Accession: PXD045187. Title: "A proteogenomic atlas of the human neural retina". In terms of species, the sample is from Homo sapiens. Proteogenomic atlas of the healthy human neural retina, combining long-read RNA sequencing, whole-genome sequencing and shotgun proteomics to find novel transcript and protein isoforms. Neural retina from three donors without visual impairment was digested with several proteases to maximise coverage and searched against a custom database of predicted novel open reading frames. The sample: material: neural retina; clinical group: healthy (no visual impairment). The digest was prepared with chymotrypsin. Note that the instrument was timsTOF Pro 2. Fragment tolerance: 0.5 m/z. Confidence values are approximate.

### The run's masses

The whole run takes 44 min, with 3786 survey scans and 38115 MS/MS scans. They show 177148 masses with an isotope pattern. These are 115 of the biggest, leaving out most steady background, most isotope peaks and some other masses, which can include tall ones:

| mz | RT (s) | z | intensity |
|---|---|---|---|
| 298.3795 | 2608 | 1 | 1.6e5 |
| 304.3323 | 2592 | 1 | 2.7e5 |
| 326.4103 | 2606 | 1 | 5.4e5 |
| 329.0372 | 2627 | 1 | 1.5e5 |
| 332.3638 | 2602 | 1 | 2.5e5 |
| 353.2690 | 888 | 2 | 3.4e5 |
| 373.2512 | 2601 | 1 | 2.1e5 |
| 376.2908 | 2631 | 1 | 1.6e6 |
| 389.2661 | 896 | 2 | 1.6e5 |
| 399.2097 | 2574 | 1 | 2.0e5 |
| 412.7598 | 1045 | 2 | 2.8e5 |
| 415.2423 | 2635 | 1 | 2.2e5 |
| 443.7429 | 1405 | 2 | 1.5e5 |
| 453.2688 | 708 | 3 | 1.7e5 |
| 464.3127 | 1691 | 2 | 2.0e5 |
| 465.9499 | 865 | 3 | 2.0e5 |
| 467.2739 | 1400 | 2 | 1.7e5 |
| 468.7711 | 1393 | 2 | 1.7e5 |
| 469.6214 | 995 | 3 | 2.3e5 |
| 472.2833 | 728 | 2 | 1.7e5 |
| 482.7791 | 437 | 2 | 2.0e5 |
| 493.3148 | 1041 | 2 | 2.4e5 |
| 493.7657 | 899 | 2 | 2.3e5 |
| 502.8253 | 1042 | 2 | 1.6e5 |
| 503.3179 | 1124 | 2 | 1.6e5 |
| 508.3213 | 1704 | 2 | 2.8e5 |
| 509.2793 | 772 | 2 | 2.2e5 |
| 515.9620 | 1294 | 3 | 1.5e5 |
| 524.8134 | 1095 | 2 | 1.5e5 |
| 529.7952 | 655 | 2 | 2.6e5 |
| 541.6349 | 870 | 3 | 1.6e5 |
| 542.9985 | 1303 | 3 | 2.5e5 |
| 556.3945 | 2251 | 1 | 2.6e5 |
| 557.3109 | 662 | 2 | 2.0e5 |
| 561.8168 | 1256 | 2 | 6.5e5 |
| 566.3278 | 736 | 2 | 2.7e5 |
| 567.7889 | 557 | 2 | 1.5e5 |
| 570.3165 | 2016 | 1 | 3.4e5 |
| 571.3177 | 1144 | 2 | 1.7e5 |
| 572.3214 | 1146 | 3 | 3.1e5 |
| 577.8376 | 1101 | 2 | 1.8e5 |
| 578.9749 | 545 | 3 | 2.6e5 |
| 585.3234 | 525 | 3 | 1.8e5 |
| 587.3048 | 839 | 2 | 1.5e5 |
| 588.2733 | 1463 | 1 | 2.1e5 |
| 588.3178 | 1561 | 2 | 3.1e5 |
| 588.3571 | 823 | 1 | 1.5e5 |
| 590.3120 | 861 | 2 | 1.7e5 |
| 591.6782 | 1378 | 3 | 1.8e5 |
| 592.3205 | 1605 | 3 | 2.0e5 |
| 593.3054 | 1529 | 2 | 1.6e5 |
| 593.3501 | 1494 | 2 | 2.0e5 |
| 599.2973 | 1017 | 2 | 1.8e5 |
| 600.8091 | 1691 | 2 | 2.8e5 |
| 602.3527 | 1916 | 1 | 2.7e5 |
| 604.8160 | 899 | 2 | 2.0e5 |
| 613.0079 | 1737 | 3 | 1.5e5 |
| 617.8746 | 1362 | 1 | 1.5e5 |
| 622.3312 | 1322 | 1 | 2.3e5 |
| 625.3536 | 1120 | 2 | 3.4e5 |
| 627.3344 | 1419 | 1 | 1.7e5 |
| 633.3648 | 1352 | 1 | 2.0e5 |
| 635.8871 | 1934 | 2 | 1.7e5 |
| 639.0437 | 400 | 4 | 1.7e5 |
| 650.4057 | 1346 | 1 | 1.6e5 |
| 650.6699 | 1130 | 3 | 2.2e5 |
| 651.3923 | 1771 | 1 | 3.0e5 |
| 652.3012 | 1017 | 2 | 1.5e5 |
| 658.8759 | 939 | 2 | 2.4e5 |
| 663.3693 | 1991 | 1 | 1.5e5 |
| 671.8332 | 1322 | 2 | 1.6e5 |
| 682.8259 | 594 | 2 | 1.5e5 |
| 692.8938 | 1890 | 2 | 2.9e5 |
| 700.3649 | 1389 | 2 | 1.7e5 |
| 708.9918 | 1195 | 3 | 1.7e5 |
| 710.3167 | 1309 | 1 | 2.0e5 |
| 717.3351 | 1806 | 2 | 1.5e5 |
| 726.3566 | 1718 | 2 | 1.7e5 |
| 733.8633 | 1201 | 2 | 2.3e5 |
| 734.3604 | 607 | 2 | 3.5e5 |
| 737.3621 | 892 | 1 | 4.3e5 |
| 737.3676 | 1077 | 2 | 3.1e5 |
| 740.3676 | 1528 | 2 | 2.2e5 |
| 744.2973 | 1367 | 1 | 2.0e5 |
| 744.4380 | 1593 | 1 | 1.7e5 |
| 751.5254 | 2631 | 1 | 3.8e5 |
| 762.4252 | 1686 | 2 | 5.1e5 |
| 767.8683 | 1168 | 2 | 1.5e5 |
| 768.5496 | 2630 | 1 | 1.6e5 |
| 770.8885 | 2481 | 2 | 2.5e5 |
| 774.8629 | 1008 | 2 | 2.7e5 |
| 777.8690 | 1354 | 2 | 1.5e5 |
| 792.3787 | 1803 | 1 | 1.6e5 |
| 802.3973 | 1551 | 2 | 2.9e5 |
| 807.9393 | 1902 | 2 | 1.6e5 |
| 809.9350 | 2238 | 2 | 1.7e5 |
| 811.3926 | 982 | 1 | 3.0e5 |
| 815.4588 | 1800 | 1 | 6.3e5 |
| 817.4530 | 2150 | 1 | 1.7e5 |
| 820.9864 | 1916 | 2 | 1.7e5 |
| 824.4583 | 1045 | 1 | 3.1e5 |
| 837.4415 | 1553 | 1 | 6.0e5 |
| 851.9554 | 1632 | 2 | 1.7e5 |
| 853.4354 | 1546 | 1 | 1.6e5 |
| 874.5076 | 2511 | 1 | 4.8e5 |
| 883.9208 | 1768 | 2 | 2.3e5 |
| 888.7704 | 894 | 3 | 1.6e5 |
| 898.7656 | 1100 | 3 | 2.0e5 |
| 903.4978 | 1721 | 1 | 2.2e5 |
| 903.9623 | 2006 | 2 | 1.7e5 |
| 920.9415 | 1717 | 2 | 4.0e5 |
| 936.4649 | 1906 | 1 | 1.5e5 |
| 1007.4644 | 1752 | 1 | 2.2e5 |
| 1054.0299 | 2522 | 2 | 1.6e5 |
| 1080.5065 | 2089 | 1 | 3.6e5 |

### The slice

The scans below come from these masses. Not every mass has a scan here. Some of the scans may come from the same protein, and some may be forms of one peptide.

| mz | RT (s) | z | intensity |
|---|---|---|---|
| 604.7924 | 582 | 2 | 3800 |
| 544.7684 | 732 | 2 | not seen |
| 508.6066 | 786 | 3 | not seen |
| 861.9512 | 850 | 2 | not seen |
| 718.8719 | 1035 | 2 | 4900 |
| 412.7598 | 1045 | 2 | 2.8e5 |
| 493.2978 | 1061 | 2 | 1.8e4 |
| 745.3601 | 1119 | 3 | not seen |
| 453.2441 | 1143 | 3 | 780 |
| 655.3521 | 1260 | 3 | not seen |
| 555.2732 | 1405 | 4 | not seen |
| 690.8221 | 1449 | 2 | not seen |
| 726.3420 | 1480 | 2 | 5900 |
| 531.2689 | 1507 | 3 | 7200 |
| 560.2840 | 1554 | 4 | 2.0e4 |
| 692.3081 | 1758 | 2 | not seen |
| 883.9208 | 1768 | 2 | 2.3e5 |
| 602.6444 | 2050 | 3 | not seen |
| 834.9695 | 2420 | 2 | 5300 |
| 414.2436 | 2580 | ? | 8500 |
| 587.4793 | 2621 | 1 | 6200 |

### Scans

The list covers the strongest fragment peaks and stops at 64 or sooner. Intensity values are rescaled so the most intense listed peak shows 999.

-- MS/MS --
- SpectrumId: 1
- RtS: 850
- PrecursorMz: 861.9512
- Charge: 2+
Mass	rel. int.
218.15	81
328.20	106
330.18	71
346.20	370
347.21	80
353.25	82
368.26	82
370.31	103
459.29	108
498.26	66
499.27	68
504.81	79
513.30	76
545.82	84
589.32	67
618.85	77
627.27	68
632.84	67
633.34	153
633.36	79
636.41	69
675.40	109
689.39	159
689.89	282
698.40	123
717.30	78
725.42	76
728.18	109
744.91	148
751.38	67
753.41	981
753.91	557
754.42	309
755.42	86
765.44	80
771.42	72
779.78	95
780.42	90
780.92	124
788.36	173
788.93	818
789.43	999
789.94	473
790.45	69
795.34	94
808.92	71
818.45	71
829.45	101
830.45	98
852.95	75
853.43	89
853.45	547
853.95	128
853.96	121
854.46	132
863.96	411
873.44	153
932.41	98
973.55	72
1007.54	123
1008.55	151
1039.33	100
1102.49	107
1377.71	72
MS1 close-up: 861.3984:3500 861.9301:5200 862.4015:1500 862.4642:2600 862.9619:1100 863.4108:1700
Proposed peptides:
#1 KKLHEEEIQELQAQ (prob. 99%)
From: Vimentin (VIM, P08670)
Ions assigned:
753.41 → b12++
788.93 → b13++ or y13-H2O++
346.20 → y3+
689.39 → b11++
1007.54 → b8+
698.40 → y6-H2O+
459.29 → y4+
328.20 → y3-H2O+
370.31 → b3+
829.45 → y7+
353.25 → b3-NH3+
218.15 → y2+
765.44 → b6+
852.95 → prec-H2O++
1377.71 → b11+
636.41 → b5+
632.84 → b10++

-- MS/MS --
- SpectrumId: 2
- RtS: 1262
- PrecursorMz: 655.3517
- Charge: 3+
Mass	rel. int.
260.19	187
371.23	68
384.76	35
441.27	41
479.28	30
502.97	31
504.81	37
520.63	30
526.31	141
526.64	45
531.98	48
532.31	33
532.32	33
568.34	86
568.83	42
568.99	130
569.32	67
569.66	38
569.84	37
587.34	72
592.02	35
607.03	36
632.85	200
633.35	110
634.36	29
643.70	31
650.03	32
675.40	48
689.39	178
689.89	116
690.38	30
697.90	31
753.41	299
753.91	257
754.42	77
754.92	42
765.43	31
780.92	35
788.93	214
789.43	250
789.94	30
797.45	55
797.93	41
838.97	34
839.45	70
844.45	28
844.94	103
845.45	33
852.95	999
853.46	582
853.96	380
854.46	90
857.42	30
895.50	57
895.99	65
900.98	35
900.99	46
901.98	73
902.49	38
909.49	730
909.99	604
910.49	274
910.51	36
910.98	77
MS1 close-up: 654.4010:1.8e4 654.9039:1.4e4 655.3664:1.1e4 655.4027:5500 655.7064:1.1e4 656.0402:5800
Against scan 1, the neutral mass is about 241.15 Da heavier. Recurring here: that scan's b6+, b10++, b11++ and b12++. Moved by the same mass: that scan's y3+ to 587.34 (y5+ here).
Proposed peptides:
#1 KKLHEEEIQELQAQIQ (prob. 99%)
From: Vimentin (VIM, P08670)
Ions assigned:
852.95 → b14++
909.49 → b15++
753.41 → b12++
788.93 → b13++ or y13-H2O++
632.85 → b10++
260.19 → y2+
689.39 → b11++
526.31 → b13+++
568.34 → b9++
587.34 → y5+
797.93 → y13++
765.43 → b6+

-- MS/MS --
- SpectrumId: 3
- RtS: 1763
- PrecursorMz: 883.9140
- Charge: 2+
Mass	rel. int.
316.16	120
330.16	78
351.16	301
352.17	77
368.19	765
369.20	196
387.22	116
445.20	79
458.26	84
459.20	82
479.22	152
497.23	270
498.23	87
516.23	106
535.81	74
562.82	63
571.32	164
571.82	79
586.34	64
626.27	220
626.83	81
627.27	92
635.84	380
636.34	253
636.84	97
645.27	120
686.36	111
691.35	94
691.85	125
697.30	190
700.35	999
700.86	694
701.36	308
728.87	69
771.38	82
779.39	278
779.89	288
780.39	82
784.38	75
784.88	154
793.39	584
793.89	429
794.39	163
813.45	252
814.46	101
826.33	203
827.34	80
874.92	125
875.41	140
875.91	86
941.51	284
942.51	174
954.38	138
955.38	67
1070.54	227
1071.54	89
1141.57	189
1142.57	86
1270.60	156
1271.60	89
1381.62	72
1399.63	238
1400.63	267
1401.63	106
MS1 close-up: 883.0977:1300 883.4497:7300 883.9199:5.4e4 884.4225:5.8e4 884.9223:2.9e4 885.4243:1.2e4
Proposed peptides:
#1 ESVAAKNLQEAEEWY (prob. 99%)
From: Vimentin (VIM, P08670)
Ions assigned:
700.35 → b7+
368.19 → y2+
793.39 → b14++
635.84 → b12++
351.16 → b7++ or y2-NH3+
941.51 → b9+
497.23 → y3+
813.45 → b8+
1399.63 → b13+
1070.54 → b10+
626.27 → y4+
826.33 → y6+
697.30 → y5+
1141.57 → b11+
942.51 → b9+ isotope
571.32 → b11++
1270.60 → b12+
479.22 → y3-H2O+
954.38 → y7+
874.92 → prec-H2O++
316.16 → b3+
387.22 → b4+
814.46 → b8+ isotope
1271.60 → b12+ isotope
1071.54 → b10+ isotope
498.23 → y3+ isotope
1142.57 → b11+ isotope
458.26 → b5+
827.34 → y6+ isotope
784.38 → b14-H2O++
535.81 → b10++
1381.62 → b13-H2O+
955.38 → y7+ isotope
586.34 → b6+

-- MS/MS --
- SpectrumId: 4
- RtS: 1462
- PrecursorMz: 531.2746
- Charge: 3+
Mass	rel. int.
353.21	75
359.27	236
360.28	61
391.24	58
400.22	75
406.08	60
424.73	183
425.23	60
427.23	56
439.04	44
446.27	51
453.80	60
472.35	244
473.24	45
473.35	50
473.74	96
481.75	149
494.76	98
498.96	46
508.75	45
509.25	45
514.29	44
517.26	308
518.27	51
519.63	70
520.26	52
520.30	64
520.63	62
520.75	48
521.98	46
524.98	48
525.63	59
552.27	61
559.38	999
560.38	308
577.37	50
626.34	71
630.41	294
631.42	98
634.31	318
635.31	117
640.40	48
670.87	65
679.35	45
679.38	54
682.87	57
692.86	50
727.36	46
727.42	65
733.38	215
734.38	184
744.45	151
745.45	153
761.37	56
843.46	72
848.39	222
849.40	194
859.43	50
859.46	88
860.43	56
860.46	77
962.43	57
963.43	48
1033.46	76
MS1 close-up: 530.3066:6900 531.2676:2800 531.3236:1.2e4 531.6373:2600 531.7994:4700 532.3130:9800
Proposed peptides:
#1 SFRQDVDNASLARL (prob. 99%)
From: Vimentin (VIM, P08670)
Ions assigned:
559.38 → y5+
634.31 → b5+
517.26 → b9++
560.38 → y5+ isotope
630.41 → y6+
472.35 → y4+
359.27 → y3+
848.39 → b7+
733.38 → b6+
424.73 → b7++
744.45 → y7+
481.75 → b8++
635.31 → b5+ isotope
631.42 → y6+ isotope
859.46 → y8+
1033.46 → b9+
360.28 → y3+ isotope
391.24 → b3+
962.43 → b8+
860.43 → y8+ isotope
679.38 → y12++
473.24 → y4+ isotope

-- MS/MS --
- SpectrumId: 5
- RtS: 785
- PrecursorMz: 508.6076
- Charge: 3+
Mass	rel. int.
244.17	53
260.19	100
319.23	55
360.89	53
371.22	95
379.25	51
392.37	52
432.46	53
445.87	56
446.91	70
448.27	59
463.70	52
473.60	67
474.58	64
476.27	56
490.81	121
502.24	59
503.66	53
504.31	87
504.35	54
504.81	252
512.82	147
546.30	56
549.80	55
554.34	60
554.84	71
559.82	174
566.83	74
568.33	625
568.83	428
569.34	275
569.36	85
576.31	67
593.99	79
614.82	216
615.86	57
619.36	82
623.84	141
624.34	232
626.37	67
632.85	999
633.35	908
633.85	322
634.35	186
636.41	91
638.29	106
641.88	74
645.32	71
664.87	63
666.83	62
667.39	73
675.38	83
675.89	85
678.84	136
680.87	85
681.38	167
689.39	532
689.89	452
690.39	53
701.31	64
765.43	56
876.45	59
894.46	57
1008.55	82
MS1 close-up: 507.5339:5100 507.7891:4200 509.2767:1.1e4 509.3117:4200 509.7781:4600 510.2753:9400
Relative to scan 1, the neutral mass is about 199.09 Da lighter. The peaks in common include that scan's b5+, b6+, b10++ and b11++. Moved by the same mass: that scan's y4+ to 260.19 (y2+ here).
Proposed peptides:
#1 KKLHEEEIQELQ (prob. 99%)
From: Vimentin (VIM, P08670)
Ions assigned:
632.85 → b10++
568.33 → b9++
689.39 → b11++
623.84 → b10-H2O++
260.19 → y2+
636.41 → b5+
504.31 → b8++
619.36 → b5-NH3+
876.45 → b7-H2O+
894.46 → b7+
765.43 → b6+

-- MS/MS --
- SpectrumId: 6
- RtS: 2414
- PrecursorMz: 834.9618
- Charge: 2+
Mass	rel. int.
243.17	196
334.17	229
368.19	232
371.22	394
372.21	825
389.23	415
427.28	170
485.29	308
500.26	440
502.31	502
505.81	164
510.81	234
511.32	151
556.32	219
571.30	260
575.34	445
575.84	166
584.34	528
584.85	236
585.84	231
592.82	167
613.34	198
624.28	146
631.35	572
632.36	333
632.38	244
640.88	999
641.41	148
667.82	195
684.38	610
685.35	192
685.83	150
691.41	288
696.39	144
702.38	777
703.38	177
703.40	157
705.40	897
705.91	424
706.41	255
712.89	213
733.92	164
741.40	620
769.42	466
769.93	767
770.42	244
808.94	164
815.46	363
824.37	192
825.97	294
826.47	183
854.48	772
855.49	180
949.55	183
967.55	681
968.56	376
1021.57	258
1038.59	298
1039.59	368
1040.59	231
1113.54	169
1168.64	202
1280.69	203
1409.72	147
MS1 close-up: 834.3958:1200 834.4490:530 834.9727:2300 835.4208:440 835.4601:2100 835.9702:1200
Proposed peptides:
#1 EQQNKILLAELEQL (prob. 99%)
From: Vimentin (VIM, P08670)
Ions assigned:
640.88 → b11++
705.40 → b12++
372.21 → y3-NH3+
702.38 → y6+
854.48 → b7+
967.55 → b8+
741.40 → b6+
684.38 → y6-H2O+
631.35 → y5+
584.34 → b10++
502.31 → y4+
769.42 → b13++
500.26 → b4+
389.23 → y3+
968.56 → b8+ isotope
815.46 → y7+
485.29 → y4-NH3+
1038.59 → b9+
825.97 → prec-H2O++
1021.57 → b9-NH3+
368.19 → b3-H2O+
1280.69 → b11+
613.34 → y5-H2O+
243.17 → y2-NH3+
949.55 → b8-H2O+
855.49 → b7+ isotope
703.38 → y6+ isotope
1409.72 → b12+

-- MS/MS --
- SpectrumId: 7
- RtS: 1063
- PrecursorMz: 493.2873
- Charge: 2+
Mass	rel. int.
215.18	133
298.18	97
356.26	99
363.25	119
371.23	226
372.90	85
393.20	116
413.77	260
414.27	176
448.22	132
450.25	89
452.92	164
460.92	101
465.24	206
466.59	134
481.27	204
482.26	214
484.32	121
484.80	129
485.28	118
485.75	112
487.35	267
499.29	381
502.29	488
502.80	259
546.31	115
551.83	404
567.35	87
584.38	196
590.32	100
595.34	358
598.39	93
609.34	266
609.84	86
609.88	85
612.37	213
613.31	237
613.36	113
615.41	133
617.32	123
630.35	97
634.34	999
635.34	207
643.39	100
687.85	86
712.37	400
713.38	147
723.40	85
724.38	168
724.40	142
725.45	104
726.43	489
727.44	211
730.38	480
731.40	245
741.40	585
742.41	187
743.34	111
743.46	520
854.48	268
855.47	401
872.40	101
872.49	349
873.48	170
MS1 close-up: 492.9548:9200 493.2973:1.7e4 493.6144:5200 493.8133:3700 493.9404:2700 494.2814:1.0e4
Proposed peptides:
#1 LEQQNKIL (prob. 90%)
#2 LEQQNKLL (prob. 10%)
Mass alone cannot separate the I and L versions.
From: Vimentin (VIM, P08670) (or a close relative)
Ions assigned, taking the likeliest candidate:
741.40 → b6+
743.46 → y6+
855.47 → y7-NH3+
499.29 → b4+
595.34 → b5-H2O+
872.49 → y7+
854.48 → b7+
487.35 → y4+
613.31 → b5+
371.23 → b3+
482.26 → b4-NH3+
481.27 → b4-H2O+
742.41 → b6+ isotope
873.48 → y7+ isotope
724.38 → b6-NH3+
215.18 → a2+
615.41 → y5+
484.32 → prec-H2O++
356.26 → y3-NH3+
598.39 → y5-NH3+
723.40 → b6-H2O+

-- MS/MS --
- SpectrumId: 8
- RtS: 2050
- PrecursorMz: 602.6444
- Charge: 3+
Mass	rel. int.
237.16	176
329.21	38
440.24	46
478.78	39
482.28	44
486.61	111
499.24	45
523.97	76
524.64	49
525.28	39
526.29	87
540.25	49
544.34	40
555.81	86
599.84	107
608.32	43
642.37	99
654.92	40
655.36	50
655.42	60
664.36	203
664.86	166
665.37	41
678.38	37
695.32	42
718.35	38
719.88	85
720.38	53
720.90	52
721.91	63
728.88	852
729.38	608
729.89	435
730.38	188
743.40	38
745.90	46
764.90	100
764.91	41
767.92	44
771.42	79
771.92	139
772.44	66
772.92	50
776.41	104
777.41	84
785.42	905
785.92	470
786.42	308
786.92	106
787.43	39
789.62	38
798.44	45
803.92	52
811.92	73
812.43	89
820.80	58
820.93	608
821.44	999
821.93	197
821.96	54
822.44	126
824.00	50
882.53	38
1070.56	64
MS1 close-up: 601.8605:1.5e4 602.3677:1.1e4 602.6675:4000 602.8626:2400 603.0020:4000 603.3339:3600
Proposed peptides:
#1 DLERKVESLQEEIAF (prob. 99%)
From: Vimentin (VIM, P08670)
Ions assigned:
785.42 → b13++
728.88 → b12++
820.93 → b14++
664.36 → b11++
237.16 → y2+
486.61 → b12+++
599.84 → b10++
776.41 → b13-H2O++
642.37 → b5+
719.88 → b12-H2O++
1070.56 → b9+
608.32 → y5+
718.35 → y6-H2O+
789.62 → y13++

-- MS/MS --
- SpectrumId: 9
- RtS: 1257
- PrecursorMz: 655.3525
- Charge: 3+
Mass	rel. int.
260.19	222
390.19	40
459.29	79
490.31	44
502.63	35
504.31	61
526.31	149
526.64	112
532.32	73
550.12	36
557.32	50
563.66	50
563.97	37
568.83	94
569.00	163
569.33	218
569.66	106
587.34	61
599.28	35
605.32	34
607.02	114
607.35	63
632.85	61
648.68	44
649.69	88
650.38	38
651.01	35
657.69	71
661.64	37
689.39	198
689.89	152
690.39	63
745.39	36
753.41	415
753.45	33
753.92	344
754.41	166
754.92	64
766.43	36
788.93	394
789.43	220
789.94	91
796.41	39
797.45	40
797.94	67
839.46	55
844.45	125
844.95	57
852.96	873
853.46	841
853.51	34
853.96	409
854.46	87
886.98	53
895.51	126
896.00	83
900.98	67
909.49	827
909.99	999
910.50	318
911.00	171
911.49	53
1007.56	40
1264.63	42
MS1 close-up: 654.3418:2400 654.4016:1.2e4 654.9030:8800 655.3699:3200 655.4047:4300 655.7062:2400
Same precursor as scan 2 and at about the same time. Shared peaks include scan 2's b11++, b12++, b13+++, b14++, b15++, y2+, y5+ and y13++.
Proposed peptides:
#1 KKLHEEEIQELQAQIQ (prob. 99%)
From: Vimentin (VIM, P08670)
Ions assigned:
852.96 → b14++
909.49 → b15++
753.41 → b12++
788.93 → b13++
260.19 → y2+
569.33 → y5-H2O+ or b14+++
689.39 → b11++
526.31 → b13+++
649.69 → prec-H2O+++
459.29 → y4+
797.94 → y13++
504.31 → b8++
632.85 → b10++
587.34 → y5+
490.31 → b4-NH3+
1264.63 → b10+
1007.56 → b8+

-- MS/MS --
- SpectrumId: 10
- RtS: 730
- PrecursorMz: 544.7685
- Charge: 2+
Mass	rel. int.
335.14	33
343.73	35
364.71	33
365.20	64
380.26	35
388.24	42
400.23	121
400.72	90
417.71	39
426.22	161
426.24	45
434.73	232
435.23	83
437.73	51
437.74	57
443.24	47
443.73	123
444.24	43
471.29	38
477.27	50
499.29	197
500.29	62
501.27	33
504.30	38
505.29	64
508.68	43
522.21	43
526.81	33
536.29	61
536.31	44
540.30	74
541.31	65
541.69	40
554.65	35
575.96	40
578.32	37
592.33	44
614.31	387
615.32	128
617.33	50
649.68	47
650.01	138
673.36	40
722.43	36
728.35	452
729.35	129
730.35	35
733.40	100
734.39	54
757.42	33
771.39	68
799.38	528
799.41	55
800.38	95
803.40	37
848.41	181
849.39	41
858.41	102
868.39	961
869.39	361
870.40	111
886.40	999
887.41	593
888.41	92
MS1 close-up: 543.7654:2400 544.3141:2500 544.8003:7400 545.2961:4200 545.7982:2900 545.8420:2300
Proposed peptides:
#1 RQDVDNASLA (prob. 99%)
From: Vimentin (VIM, P08670)
Ions assigned:
886.40 → b8+
868.39 → b8-H2O+
887.41 → b8+ isotope
799.38 → b7+
728.35 → b6+
614.31 → b5+
869.39 → b8-H2O+ isotope
499.29 → b4+
729.35 → b6+ isotope
615.32 → b5+ isotope
443.73 → b8++
400.23 → b3+
858.41 → a8+
771.39 → a7+
500.29 → b4+ isotope
471.29 → a4+

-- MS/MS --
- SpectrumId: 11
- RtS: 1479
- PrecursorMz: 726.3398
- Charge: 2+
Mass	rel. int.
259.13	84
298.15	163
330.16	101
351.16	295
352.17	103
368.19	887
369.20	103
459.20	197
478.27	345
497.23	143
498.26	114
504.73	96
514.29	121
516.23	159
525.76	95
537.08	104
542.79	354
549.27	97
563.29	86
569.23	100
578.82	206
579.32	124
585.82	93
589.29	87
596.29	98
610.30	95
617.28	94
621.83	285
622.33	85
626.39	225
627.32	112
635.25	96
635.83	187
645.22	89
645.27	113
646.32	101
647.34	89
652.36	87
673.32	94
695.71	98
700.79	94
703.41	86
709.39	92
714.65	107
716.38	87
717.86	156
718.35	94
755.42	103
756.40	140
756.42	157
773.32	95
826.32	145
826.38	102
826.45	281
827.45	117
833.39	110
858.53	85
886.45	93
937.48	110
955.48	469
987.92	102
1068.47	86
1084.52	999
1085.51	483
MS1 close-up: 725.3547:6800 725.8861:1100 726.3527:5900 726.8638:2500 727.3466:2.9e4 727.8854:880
Against scan 3, this peptide measures about 315.15 Da lighter. The peaks in common include that scan's y2+, y3+ and y6+. Shifted by that mass: that scan's b8+ to 498.26 (b5+ here), b9+ to 626.39 (b6+ here), b10+ to 755.42 (b7+ here), b11+ to 826.45 (b8+ here), b12+ to 955.48 (b9+ here).
Proposed peptides:
#1 AAKNLQEAEEWY (prob. 99%)
From: Vimentin (VIM, P08670) (or a close relative)
Ions assigned:
1084.52 → b10+
368.19 → y2+
1085.51 → b10+ isotope
955.48 → b9+
542.79 → b10++
478.27 → b9++
826.45 → b8+
626.39 → b6+
826.32 → y6+
497.23 → y3+
827.45 → b8+ isotope
498.26 → b5+
627.32 → b6+ isotope
937.48 → b9-H2O+
369.20 → y2+ isotope
755.42 → b7+

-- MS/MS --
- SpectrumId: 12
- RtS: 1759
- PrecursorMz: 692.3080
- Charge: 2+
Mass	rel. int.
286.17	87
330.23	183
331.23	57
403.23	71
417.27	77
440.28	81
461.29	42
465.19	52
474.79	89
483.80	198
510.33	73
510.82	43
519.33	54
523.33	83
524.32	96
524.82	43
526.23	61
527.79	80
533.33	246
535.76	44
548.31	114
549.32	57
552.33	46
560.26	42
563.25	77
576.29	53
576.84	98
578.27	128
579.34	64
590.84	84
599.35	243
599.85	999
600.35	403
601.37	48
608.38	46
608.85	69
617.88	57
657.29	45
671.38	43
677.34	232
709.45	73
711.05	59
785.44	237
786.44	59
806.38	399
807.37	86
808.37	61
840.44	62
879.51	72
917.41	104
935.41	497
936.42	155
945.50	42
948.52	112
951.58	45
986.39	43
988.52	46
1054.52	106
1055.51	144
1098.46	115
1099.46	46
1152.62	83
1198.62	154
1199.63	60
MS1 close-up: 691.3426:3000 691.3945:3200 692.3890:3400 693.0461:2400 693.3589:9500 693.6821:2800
Proposed peptides:
#1 GDLYEEEMREL (prob. 98%)
From: Vimentin (VIM, P08670)
Ions assigned:
935.41 → y7+
806.38 → y6+
677.34 → y5+
330.23 → y5-H2O++
936.42 → y7+ isotope
578.27 → b5+
1098.46 → y8+
548.31 → y4+
917.41 → y7-H2O+
286.17 → b3+
807.37 → y6+ isotope
417.27 → y3+
579.34 → b5+ isotope
1099.46 → y8+ isotope
560.26 → b5-H2O+

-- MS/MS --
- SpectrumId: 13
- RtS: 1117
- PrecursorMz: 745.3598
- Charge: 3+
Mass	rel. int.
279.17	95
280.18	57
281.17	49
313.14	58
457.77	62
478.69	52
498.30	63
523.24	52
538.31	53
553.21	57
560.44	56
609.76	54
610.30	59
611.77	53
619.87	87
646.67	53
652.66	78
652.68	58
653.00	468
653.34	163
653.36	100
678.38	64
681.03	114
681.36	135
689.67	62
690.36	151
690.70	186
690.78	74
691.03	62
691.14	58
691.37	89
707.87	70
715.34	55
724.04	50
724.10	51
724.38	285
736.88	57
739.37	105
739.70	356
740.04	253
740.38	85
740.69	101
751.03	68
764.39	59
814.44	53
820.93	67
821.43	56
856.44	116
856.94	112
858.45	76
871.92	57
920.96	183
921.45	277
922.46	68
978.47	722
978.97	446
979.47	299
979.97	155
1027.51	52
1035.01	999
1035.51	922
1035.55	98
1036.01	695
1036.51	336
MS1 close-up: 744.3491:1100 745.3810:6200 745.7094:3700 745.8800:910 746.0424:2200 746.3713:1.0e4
Proposed peptides:
#1 TNDKARVEVERDNLAEDIM[Oxidation] (prob. 99%)
From: Vimentin (VIM, P08670)
Ions assigned:
1035.01 → b18++
978.47 → b17++
653.00 → b17+++
739.70 → prec-H2O+++
921.45 → b16++
690.70 → b18+++
856.44 → b15++
279.17 → y2+
820.93 → b14++
764.39 → b13++
313.14 → b3-H2O+
821.43 → y7+
523.24 → y4+

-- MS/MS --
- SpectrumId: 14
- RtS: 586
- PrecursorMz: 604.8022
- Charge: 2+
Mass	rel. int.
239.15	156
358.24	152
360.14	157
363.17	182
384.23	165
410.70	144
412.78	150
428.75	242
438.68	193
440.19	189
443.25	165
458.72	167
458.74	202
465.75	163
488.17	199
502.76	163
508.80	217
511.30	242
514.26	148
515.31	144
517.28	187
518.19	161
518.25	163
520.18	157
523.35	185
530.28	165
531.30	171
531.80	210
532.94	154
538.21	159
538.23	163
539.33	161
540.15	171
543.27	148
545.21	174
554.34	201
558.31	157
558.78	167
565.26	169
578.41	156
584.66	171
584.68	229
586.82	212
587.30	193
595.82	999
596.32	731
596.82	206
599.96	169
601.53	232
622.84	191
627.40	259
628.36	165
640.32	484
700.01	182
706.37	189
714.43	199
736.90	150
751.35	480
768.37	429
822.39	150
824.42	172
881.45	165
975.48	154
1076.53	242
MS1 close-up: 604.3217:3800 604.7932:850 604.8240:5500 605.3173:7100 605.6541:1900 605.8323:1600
Proposed peptides:
#1 QAQIQEQHVQ (prob. 95%)
From: Vimentin (VIM, P08670)
Ions assigned:
595.82 → prec-H2O++
640.32 → y5+
751.35 → y6-NH3+
768.37 → y6+
511.30 → y4+
881.45 → y7+

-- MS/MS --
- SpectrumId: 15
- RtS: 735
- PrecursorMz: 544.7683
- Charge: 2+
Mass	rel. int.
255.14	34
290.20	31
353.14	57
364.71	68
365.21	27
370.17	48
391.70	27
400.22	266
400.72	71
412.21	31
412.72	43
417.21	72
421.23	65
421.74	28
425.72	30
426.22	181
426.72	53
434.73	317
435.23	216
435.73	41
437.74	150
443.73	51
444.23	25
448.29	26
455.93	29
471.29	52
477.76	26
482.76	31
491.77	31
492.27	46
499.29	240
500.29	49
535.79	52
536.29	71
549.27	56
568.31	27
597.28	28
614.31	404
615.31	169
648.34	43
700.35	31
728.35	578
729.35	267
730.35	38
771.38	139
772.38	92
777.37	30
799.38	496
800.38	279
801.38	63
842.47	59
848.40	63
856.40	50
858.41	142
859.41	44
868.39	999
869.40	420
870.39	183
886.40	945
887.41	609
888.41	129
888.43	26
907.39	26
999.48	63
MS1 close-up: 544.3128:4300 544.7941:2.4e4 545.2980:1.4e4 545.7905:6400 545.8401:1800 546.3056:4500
The same precursor as scan 10 and at about the same time. The peaks in common include that scan's b3+, b4+, b5+, b6+, b7+ and b8+.
Proposed peptides:
#1 RQDVDNASLA (prob. 99%)
From: Vimentin (VIM, P08670)
Ions assigned:
868.39 → b8-H2O+
886.40 → b8+
887.41 → b8+ isotope
728.35 → b6+
799.38 → b7+
869.40 → b8-H2O+ isotope
614.31 → b5+
800.38 → b7+ isotope
729.35 → b6+ isotope
400.22 → b3+
499.29 → b4+
615.31 → b5+ isotope
858.41 → a8+
771.38 → a7+
999.48 → b9+
535.79 → prec-H2O++
471.29 → a4+
500.29 → b4+ isotope
290.20 → y3+
700.35 → a6+
597.28 → b5-NH3+

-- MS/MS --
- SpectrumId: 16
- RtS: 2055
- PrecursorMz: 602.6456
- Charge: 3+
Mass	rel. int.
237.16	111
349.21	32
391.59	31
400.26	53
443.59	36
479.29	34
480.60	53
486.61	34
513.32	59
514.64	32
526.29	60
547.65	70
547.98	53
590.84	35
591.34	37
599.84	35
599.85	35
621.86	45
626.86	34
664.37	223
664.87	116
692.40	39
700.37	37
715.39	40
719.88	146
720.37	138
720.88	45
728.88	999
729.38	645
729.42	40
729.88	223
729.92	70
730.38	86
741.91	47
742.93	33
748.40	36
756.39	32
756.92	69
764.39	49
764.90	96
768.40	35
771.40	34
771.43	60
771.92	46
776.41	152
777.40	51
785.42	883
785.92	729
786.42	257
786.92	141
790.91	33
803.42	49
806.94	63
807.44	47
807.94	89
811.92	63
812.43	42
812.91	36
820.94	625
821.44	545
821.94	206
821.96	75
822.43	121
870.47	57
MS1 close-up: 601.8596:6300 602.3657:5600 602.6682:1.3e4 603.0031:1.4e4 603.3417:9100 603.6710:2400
Same precursor as scan 8 and at about the same time. Shared peaks include that scan's b11++, b12++, b13++, b14++ and y2+.
Proposed peptides:
#1 DLERKVESLQEEIAF (prob. 99%)
From: Vimentin (VIM, P08670)
Ions assigned:
728.88 → b12++
785.42 → b13++
820.94 → b14++
664.37 → b11++
776.41 → b13-H2O++
719.88 → b12-H2O++
237.16 → y2+
870.47 → b7+

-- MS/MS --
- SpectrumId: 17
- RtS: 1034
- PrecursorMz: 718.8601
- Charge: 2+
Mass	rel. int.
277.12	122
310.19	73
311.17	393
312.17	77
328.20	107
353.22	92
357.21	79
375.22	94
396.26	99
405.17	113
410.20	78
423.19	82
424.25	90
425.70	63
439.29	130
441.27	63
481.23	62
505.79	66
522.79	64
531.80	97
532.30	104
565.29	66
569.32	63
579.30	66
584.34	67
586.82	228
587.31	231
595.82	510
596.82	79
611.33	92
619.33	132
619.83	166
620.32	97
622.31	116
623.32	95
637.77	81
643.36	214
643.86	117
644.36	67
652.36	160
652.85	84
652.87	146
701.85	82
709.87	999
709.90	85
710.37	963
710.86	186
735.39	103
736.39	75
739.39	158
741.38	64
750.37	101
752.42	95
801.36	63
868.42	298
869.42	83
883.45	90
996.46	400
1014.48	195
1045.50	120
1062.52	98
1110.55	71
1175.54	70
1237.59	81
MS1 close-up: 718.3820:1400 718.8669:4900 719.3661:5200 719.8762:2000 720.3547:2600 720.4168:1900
Relative to scan 14, this peptide measures about 228.12 Da heavier. Shifted by that mass: scan 14's y4+ to 739.39 (y6+ here), y5+ to 868.42 (y7+ here), y6+ to 996.46 (y8+ here).
Proposed peptides:
#1 QAQIQEQHVQID (prob. 99%)
From: Vimentin (VIM, P08670)
Ions assigned:
709.87 → prec-H2O++
595.82 → b10++
996.46 → y8+
311.17 → b3-NH3+
868.42 → y7+
739.39 → y6+
619.33 → y10++
1045.50 → b9-NH3+
328.20 → b3+
1062.52 → b9+
375.22 → y3+
611.33 → y5+
424.25 → b4-NH3+
869.42 → y7+ isotope
423.19 → b4-H2O+
1237.59 → y10+
357.21 → y3-H2O+
310.19 → b3-H2O+
425.70 → y7-H2O++
569.32 → b5+
441.27 → b4+

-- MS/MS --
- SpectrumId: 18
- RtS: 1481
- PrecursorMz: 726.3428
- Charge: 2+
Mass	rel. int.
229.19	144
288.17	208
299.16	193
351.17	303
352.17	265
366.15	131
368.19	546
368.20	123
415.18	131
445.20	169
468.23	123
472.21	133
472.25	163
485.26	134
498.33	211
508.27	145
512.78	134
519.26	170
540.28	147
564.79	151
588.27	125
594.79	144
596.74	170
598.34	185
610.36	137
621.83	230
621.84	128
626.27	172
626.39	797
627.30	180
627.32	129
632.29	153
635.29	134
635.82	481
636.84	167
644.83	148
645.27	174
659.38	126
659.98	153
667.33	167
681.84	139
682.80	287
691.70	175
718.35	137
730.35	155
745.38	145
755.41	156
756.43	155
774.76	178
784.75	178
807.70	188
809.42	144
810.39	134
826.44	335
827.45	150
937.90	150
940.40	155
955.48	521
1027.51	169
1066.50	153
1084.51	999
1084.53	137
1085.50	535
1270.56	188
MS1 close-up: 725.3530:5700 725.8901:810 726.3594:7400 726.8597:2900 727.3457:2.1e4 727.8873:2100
The same precursor as scan 11 and at about the same time. Recurring here: that scan's b5+, b6+, b7+, b9+, b10+ and y2+.
Proposed peptides:
#1 AAKNLQEAEEWY (prob. 99%)
From: Vimentin (VIM, P08670) (or a close relative)
Ions assigned:
1084.51 → b10+
626.39 → b6+
368.19 → y2+
955.48 → b9+
635.82 → b11++
826.44 → y6+ or b8+
351.17 → y2-NH3+
498.33 → b5+
1270.56 → b11+
598.34 → a6+
627.30 → b6+ isotope
626.27 → y4+
755.41 → b7+
1066.50 → b10-H2O+
809.42 → b8-NH3+

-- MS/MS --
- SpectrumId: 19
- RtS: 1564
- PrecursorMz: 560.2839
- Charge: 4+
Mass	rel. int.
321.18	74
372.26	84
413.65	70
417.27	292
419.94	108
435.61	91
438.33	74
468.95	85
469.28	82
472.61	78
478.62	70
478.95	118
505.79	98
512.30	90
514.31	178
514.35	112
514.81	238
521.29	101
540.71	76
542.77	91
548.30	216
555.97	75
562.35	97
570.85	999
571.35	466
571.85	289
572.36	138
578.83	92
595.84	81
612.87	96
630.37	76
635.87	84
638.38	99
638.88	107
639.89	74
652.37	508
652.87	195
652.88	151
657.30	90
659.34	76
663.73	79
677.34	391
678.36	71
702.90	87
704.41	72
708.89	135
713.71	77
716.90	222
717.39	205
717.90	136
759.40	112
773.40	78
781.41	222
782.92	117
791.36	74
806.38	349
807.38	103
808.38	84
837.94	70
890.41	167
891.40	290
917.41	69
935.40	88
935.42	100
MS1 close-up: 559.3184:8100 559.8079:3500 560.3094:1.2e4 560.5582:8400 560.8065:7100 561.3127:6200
Relative to scan 12, this peptide measures about 854.51 Da heavier. The peaks in common include scan 12's y3+, y4+, y5+, y6+ and y7+.
Proposed peptides:
#1 KGQGKSRLGDLYEEEMREL (prob. 99%)
From: Vimentin (VIM, P08670)
Ions assigned:
570.85 → b11++
652.37 → b12++
677.34 → y5+
806.38 → y6+
417.27 → y3+
716.90 → b13++
781.41 → b14++
548.30 → y4+
514.31 → b10++
807.38 → y6+ isotope
935.42 → y7+
663.73 → y10++
659.34 → y5-H2O+
555.97 → prec-H2O++++
678.36 → y5+ isotope
917.41 → y7-H2O+

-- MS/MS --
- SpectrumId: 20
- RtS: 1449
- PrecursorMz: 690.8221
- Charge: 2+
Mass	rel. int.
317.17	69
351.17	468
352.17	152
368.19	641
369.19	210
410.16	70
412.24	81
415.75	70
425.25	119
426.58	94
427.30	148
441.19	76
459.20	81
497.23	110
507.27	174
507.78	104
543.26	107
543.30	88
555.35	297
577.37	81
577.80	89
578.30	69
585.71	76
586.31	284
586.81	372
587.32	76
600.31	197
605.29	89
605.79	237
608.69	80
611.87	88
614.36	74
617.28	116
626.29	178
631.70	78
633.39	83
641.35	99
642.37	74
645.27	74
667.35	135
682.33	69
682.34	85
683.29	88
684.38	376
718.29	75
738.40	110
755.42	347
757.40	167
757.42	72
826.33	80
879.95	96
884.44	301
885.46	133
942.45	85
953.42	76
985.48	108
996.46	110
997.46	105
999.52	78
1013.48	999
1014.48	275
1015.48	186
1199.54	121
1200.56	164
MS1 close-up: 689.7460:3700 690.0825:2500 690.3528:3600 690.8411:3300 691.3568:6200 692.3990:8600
Relative to scan 11, the neutral mass is about 71.04 Da lighter. The peaks in common include scan 11's y2+, y3+ and y6+. Moved by the same mass: that scan's b5+ to 427.30 (b4+ here), b6+ to 555.35 (b5+ here), b7+ to 684.38 (b6+ here), b8+ to 755.42 (b7+ here), b9+ to 884.44 (b8+ here).
Proposed peptides:
#1 AKNLQEAEEWY (prob. 99%)
From: Vimentin (VIM, P08670) (or a close relative)
Ions assigned:
1013.48 → b9+
368.19 → y2+
351.17 → y2-NH3+
684.38 → b6+
755.42 → b7+
884.44 → b8+
555.35 → b5+
1014.48 → b9+ isotope
369.19 → y2+ isotope
600.31 → b10++
626.29 → y4+
507.27 → b9++
352.17 → y2-NH3+ isotope
427.30 → b4+
667.35 → b6-NH3+
885.46 → b8+ isotope
1199.54 → b10+
996.46 → b9-NH3+
497.23 → y3+
738.40 → b7-NH3+
985.48 → a9+
826.33 → y6+
410.16 → b4-NH3+

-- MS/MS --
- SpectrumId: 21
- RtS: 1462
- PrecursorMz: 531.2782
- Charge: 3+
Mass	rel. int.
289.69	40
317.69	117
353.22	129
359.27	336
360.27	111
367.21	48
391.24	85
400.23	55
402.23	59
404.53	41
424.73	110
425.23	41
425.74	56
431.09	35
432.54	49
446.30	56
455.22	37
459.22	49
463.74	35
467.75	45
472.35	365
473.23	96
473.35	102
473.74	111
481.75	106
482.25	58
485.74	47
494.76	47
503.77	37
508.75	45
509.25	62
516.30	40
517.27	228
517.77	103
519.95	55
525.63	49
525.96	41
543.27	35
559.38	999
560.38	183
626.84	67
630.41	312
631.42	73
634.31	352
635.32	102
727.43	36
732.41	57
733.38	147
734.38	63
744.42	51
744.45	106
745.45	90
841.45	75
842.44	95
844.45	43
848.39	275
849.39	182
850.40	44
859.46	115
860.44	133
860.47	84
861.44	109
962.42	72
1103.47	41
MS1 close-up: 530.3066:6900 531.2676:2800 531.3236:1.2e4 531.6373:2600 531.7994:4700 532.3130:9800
Same precursor as scan 4 and at about the same time. Recurring here: scan 4's b8++, b9++, y3+, y4+, y5+, y6+, y7+ and y8+.
Proposed peptides:
#1 SFRQDVDNASLARL (prob. 99%)
From: Vimentin (VIM, P08670)
Ions assigned:
559.38 → y5+
472.35 → y4+
634.31 → b5+
359.27 → y3+
630.41 → y6+
848.39 → b7+
517.27 → b9++
560.38 → y5+ isotope
849.39 → b7+ isotope
733.38 → b6+
317.69 → b5++
859.46 → y8+
360.27 → y3+ isotope
424.73 → b7++
481.75 → b8++
744.45 → y7+
635.32 → b5+ isotope
473.23 → y4+ isotope
842.44 → y8-NH3+
391.24 → b3+
841.45 → y8-H2O+
631.42 → y6+ isotope
962.42 → b8+
734.38 → b6+ isotope
367.21 → b6++
1103.47 → b10-NH3+
727.43 → y7-NH3+

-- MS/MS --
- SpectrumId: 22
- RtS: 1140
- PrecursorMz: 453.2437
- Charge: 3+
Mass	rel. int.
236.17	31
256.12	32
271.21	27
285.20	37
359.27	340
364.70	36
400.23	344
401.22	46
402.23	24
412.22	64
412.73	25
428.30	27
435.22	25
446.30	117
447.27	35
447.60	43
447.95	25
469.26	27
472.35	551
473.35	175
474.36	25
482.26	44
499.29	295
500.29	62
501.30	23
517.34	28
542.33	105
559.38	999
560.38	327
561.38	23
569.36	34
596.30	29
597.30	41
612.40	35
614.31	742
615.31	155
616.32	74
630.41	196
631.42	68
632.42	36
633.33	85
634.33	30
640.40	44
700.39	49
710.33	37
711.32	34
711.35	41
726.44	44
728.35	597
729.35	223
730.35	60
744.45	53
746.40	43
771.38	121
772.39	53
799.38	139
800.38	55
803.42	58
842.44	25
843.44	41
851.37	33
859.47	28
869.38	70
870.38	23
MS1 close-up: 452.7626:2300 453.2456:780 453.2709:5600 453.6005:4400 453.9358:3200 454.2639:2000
Against scan 4, this peptide measures about 234.09 Da lighter. Recurring here: scan 4's y3+, y4+, y5+, y6+, y7+ and y8+. Moved by the same mass: that scan's b6+ to 499.29 (b4+ here), b7+ to 614.31 (b5+ here), b8+ to 728.35 (b6+ here), b9+ to 799.38 (b7+ here).
Proposed peptides:
#1 RQDVDNASLARL (prob. 99%)
From: Vimentin (VIM, P08670)
Ions assigned:
559.38 → y5+
614.31 → b5+
728.35 → b6+
472.35 → y4+
400.23 → b3+ or b7++
359.27 → y3+
560.38 → y5+ isotope
499.29 → b4+
729.35 → b6+ isotope
630.41 → y6+
473.35 → y4+ isotope
615.31 → b5+ isotope
799.38 → b7+
771.38 → a7+
542.33 → y5-NH3+
631.42 → y6+ isotope
800.38 → b7+ isotope
744.45 → y7+
482.26 → b4-NH3+
597.30 → b5-NH3+
285.20 → b2+
596.30 → b5-H2O+
859.47 → y8+

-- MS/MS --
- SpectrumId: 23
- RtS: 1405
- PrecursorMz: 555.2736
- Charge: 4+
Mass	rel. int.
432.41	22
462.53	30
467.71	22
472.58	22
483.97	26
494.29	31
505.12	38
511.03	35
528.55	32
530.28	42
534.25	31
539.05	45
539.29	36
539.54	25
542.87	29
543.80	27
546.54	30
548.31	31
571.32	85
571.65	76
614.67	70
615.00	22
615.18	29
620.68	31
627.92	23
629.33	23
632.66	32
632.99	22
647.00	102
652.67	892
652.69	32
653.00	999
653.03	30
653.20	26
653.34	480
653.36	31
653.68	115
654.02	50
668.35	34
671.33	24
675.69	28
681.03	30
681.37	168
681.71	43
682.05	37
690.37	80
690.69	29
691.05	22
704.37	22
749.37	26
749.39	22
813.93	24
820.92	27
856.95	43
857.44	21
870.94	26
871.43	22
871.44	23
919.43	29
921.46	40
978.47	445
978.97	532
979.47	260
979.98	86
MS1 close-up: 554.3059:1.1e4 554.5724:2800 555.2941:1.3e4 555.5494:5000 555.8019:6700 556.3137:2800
Proposed peptides:
#1 TNDKARVEVERDNLAEDIM (prob. 99%)
From: Vimentin (VIM, P08670)
Ions assigned:
653.00 → y11++
978.97 → b17++
647.00 → b17-H2O+++ or b17-NH3+++
530.28 → b5+

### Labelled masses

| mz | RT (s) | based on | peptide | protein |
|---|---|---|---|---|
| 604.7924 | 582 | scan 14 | QAQIQEQHVQ | VIM |
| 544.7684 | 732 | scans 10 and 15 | RQDVDNASLA | VIM |
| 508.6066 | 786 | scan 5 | KKLHEEEIQELQ | VIM |
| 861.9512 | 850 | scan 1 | KKLHEEEIQELQAQ | VIM |
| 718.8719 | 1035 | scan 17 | QAQIQEQHVQID | VIM |
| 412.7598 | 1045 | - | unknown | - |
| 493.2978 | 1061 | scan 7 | LEQQNKIL | VIM (or a close relative) |
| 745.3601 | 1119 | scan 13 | TNDKARVEVERDNLAEDIM[Oxidation] | VIM |
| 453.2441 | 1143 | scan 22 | RQDVDNASLARL | VIM |
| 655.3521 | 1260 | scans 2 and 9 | KKLHEEEIQELQAQIQ | VIM |
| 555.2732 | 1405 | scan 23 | TNDKARVEVERDNLAEDIM | VIM |
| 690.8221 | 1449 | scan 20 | AKNLQEAEEWY | VIM (or a close relative) |
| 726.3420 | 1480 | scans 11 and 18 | AAKNLQEAEEWY | VIM (or a close relative) |
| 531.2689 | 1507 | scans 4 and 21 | SFRQDVDNASLARL | VIM |
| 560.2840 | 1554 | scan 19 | KGQGKSRLGDLYEEEMREL | VIM |
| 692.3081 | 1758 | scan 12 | GDLYEEEMREL | VIM |
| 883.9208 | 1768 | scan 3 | ESVAAKNLQEAEEWY | VIM |
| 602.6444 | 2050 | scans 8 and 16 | DLERKVESLQEEIAF | VIM |
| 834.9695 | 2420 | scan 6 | EQQNKILLAELEQL | VIM |
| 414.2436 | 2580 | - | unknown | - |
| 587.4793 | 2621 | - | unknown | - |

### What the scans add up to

- Scans 1, 2, 3, 4, 5, 6, 7, 8, 9, 10, 11, 12, 13, 14, 15, 16, 17, 18, 19, 20, 21, 22 and 23: 17 peptides of Vimentin (VIM, P08670). These scans cover residues 124-157, 165-183, 205-233, 235-257 and 277-291 of its 466 residues. 3 of the peptides could also come from a close relative.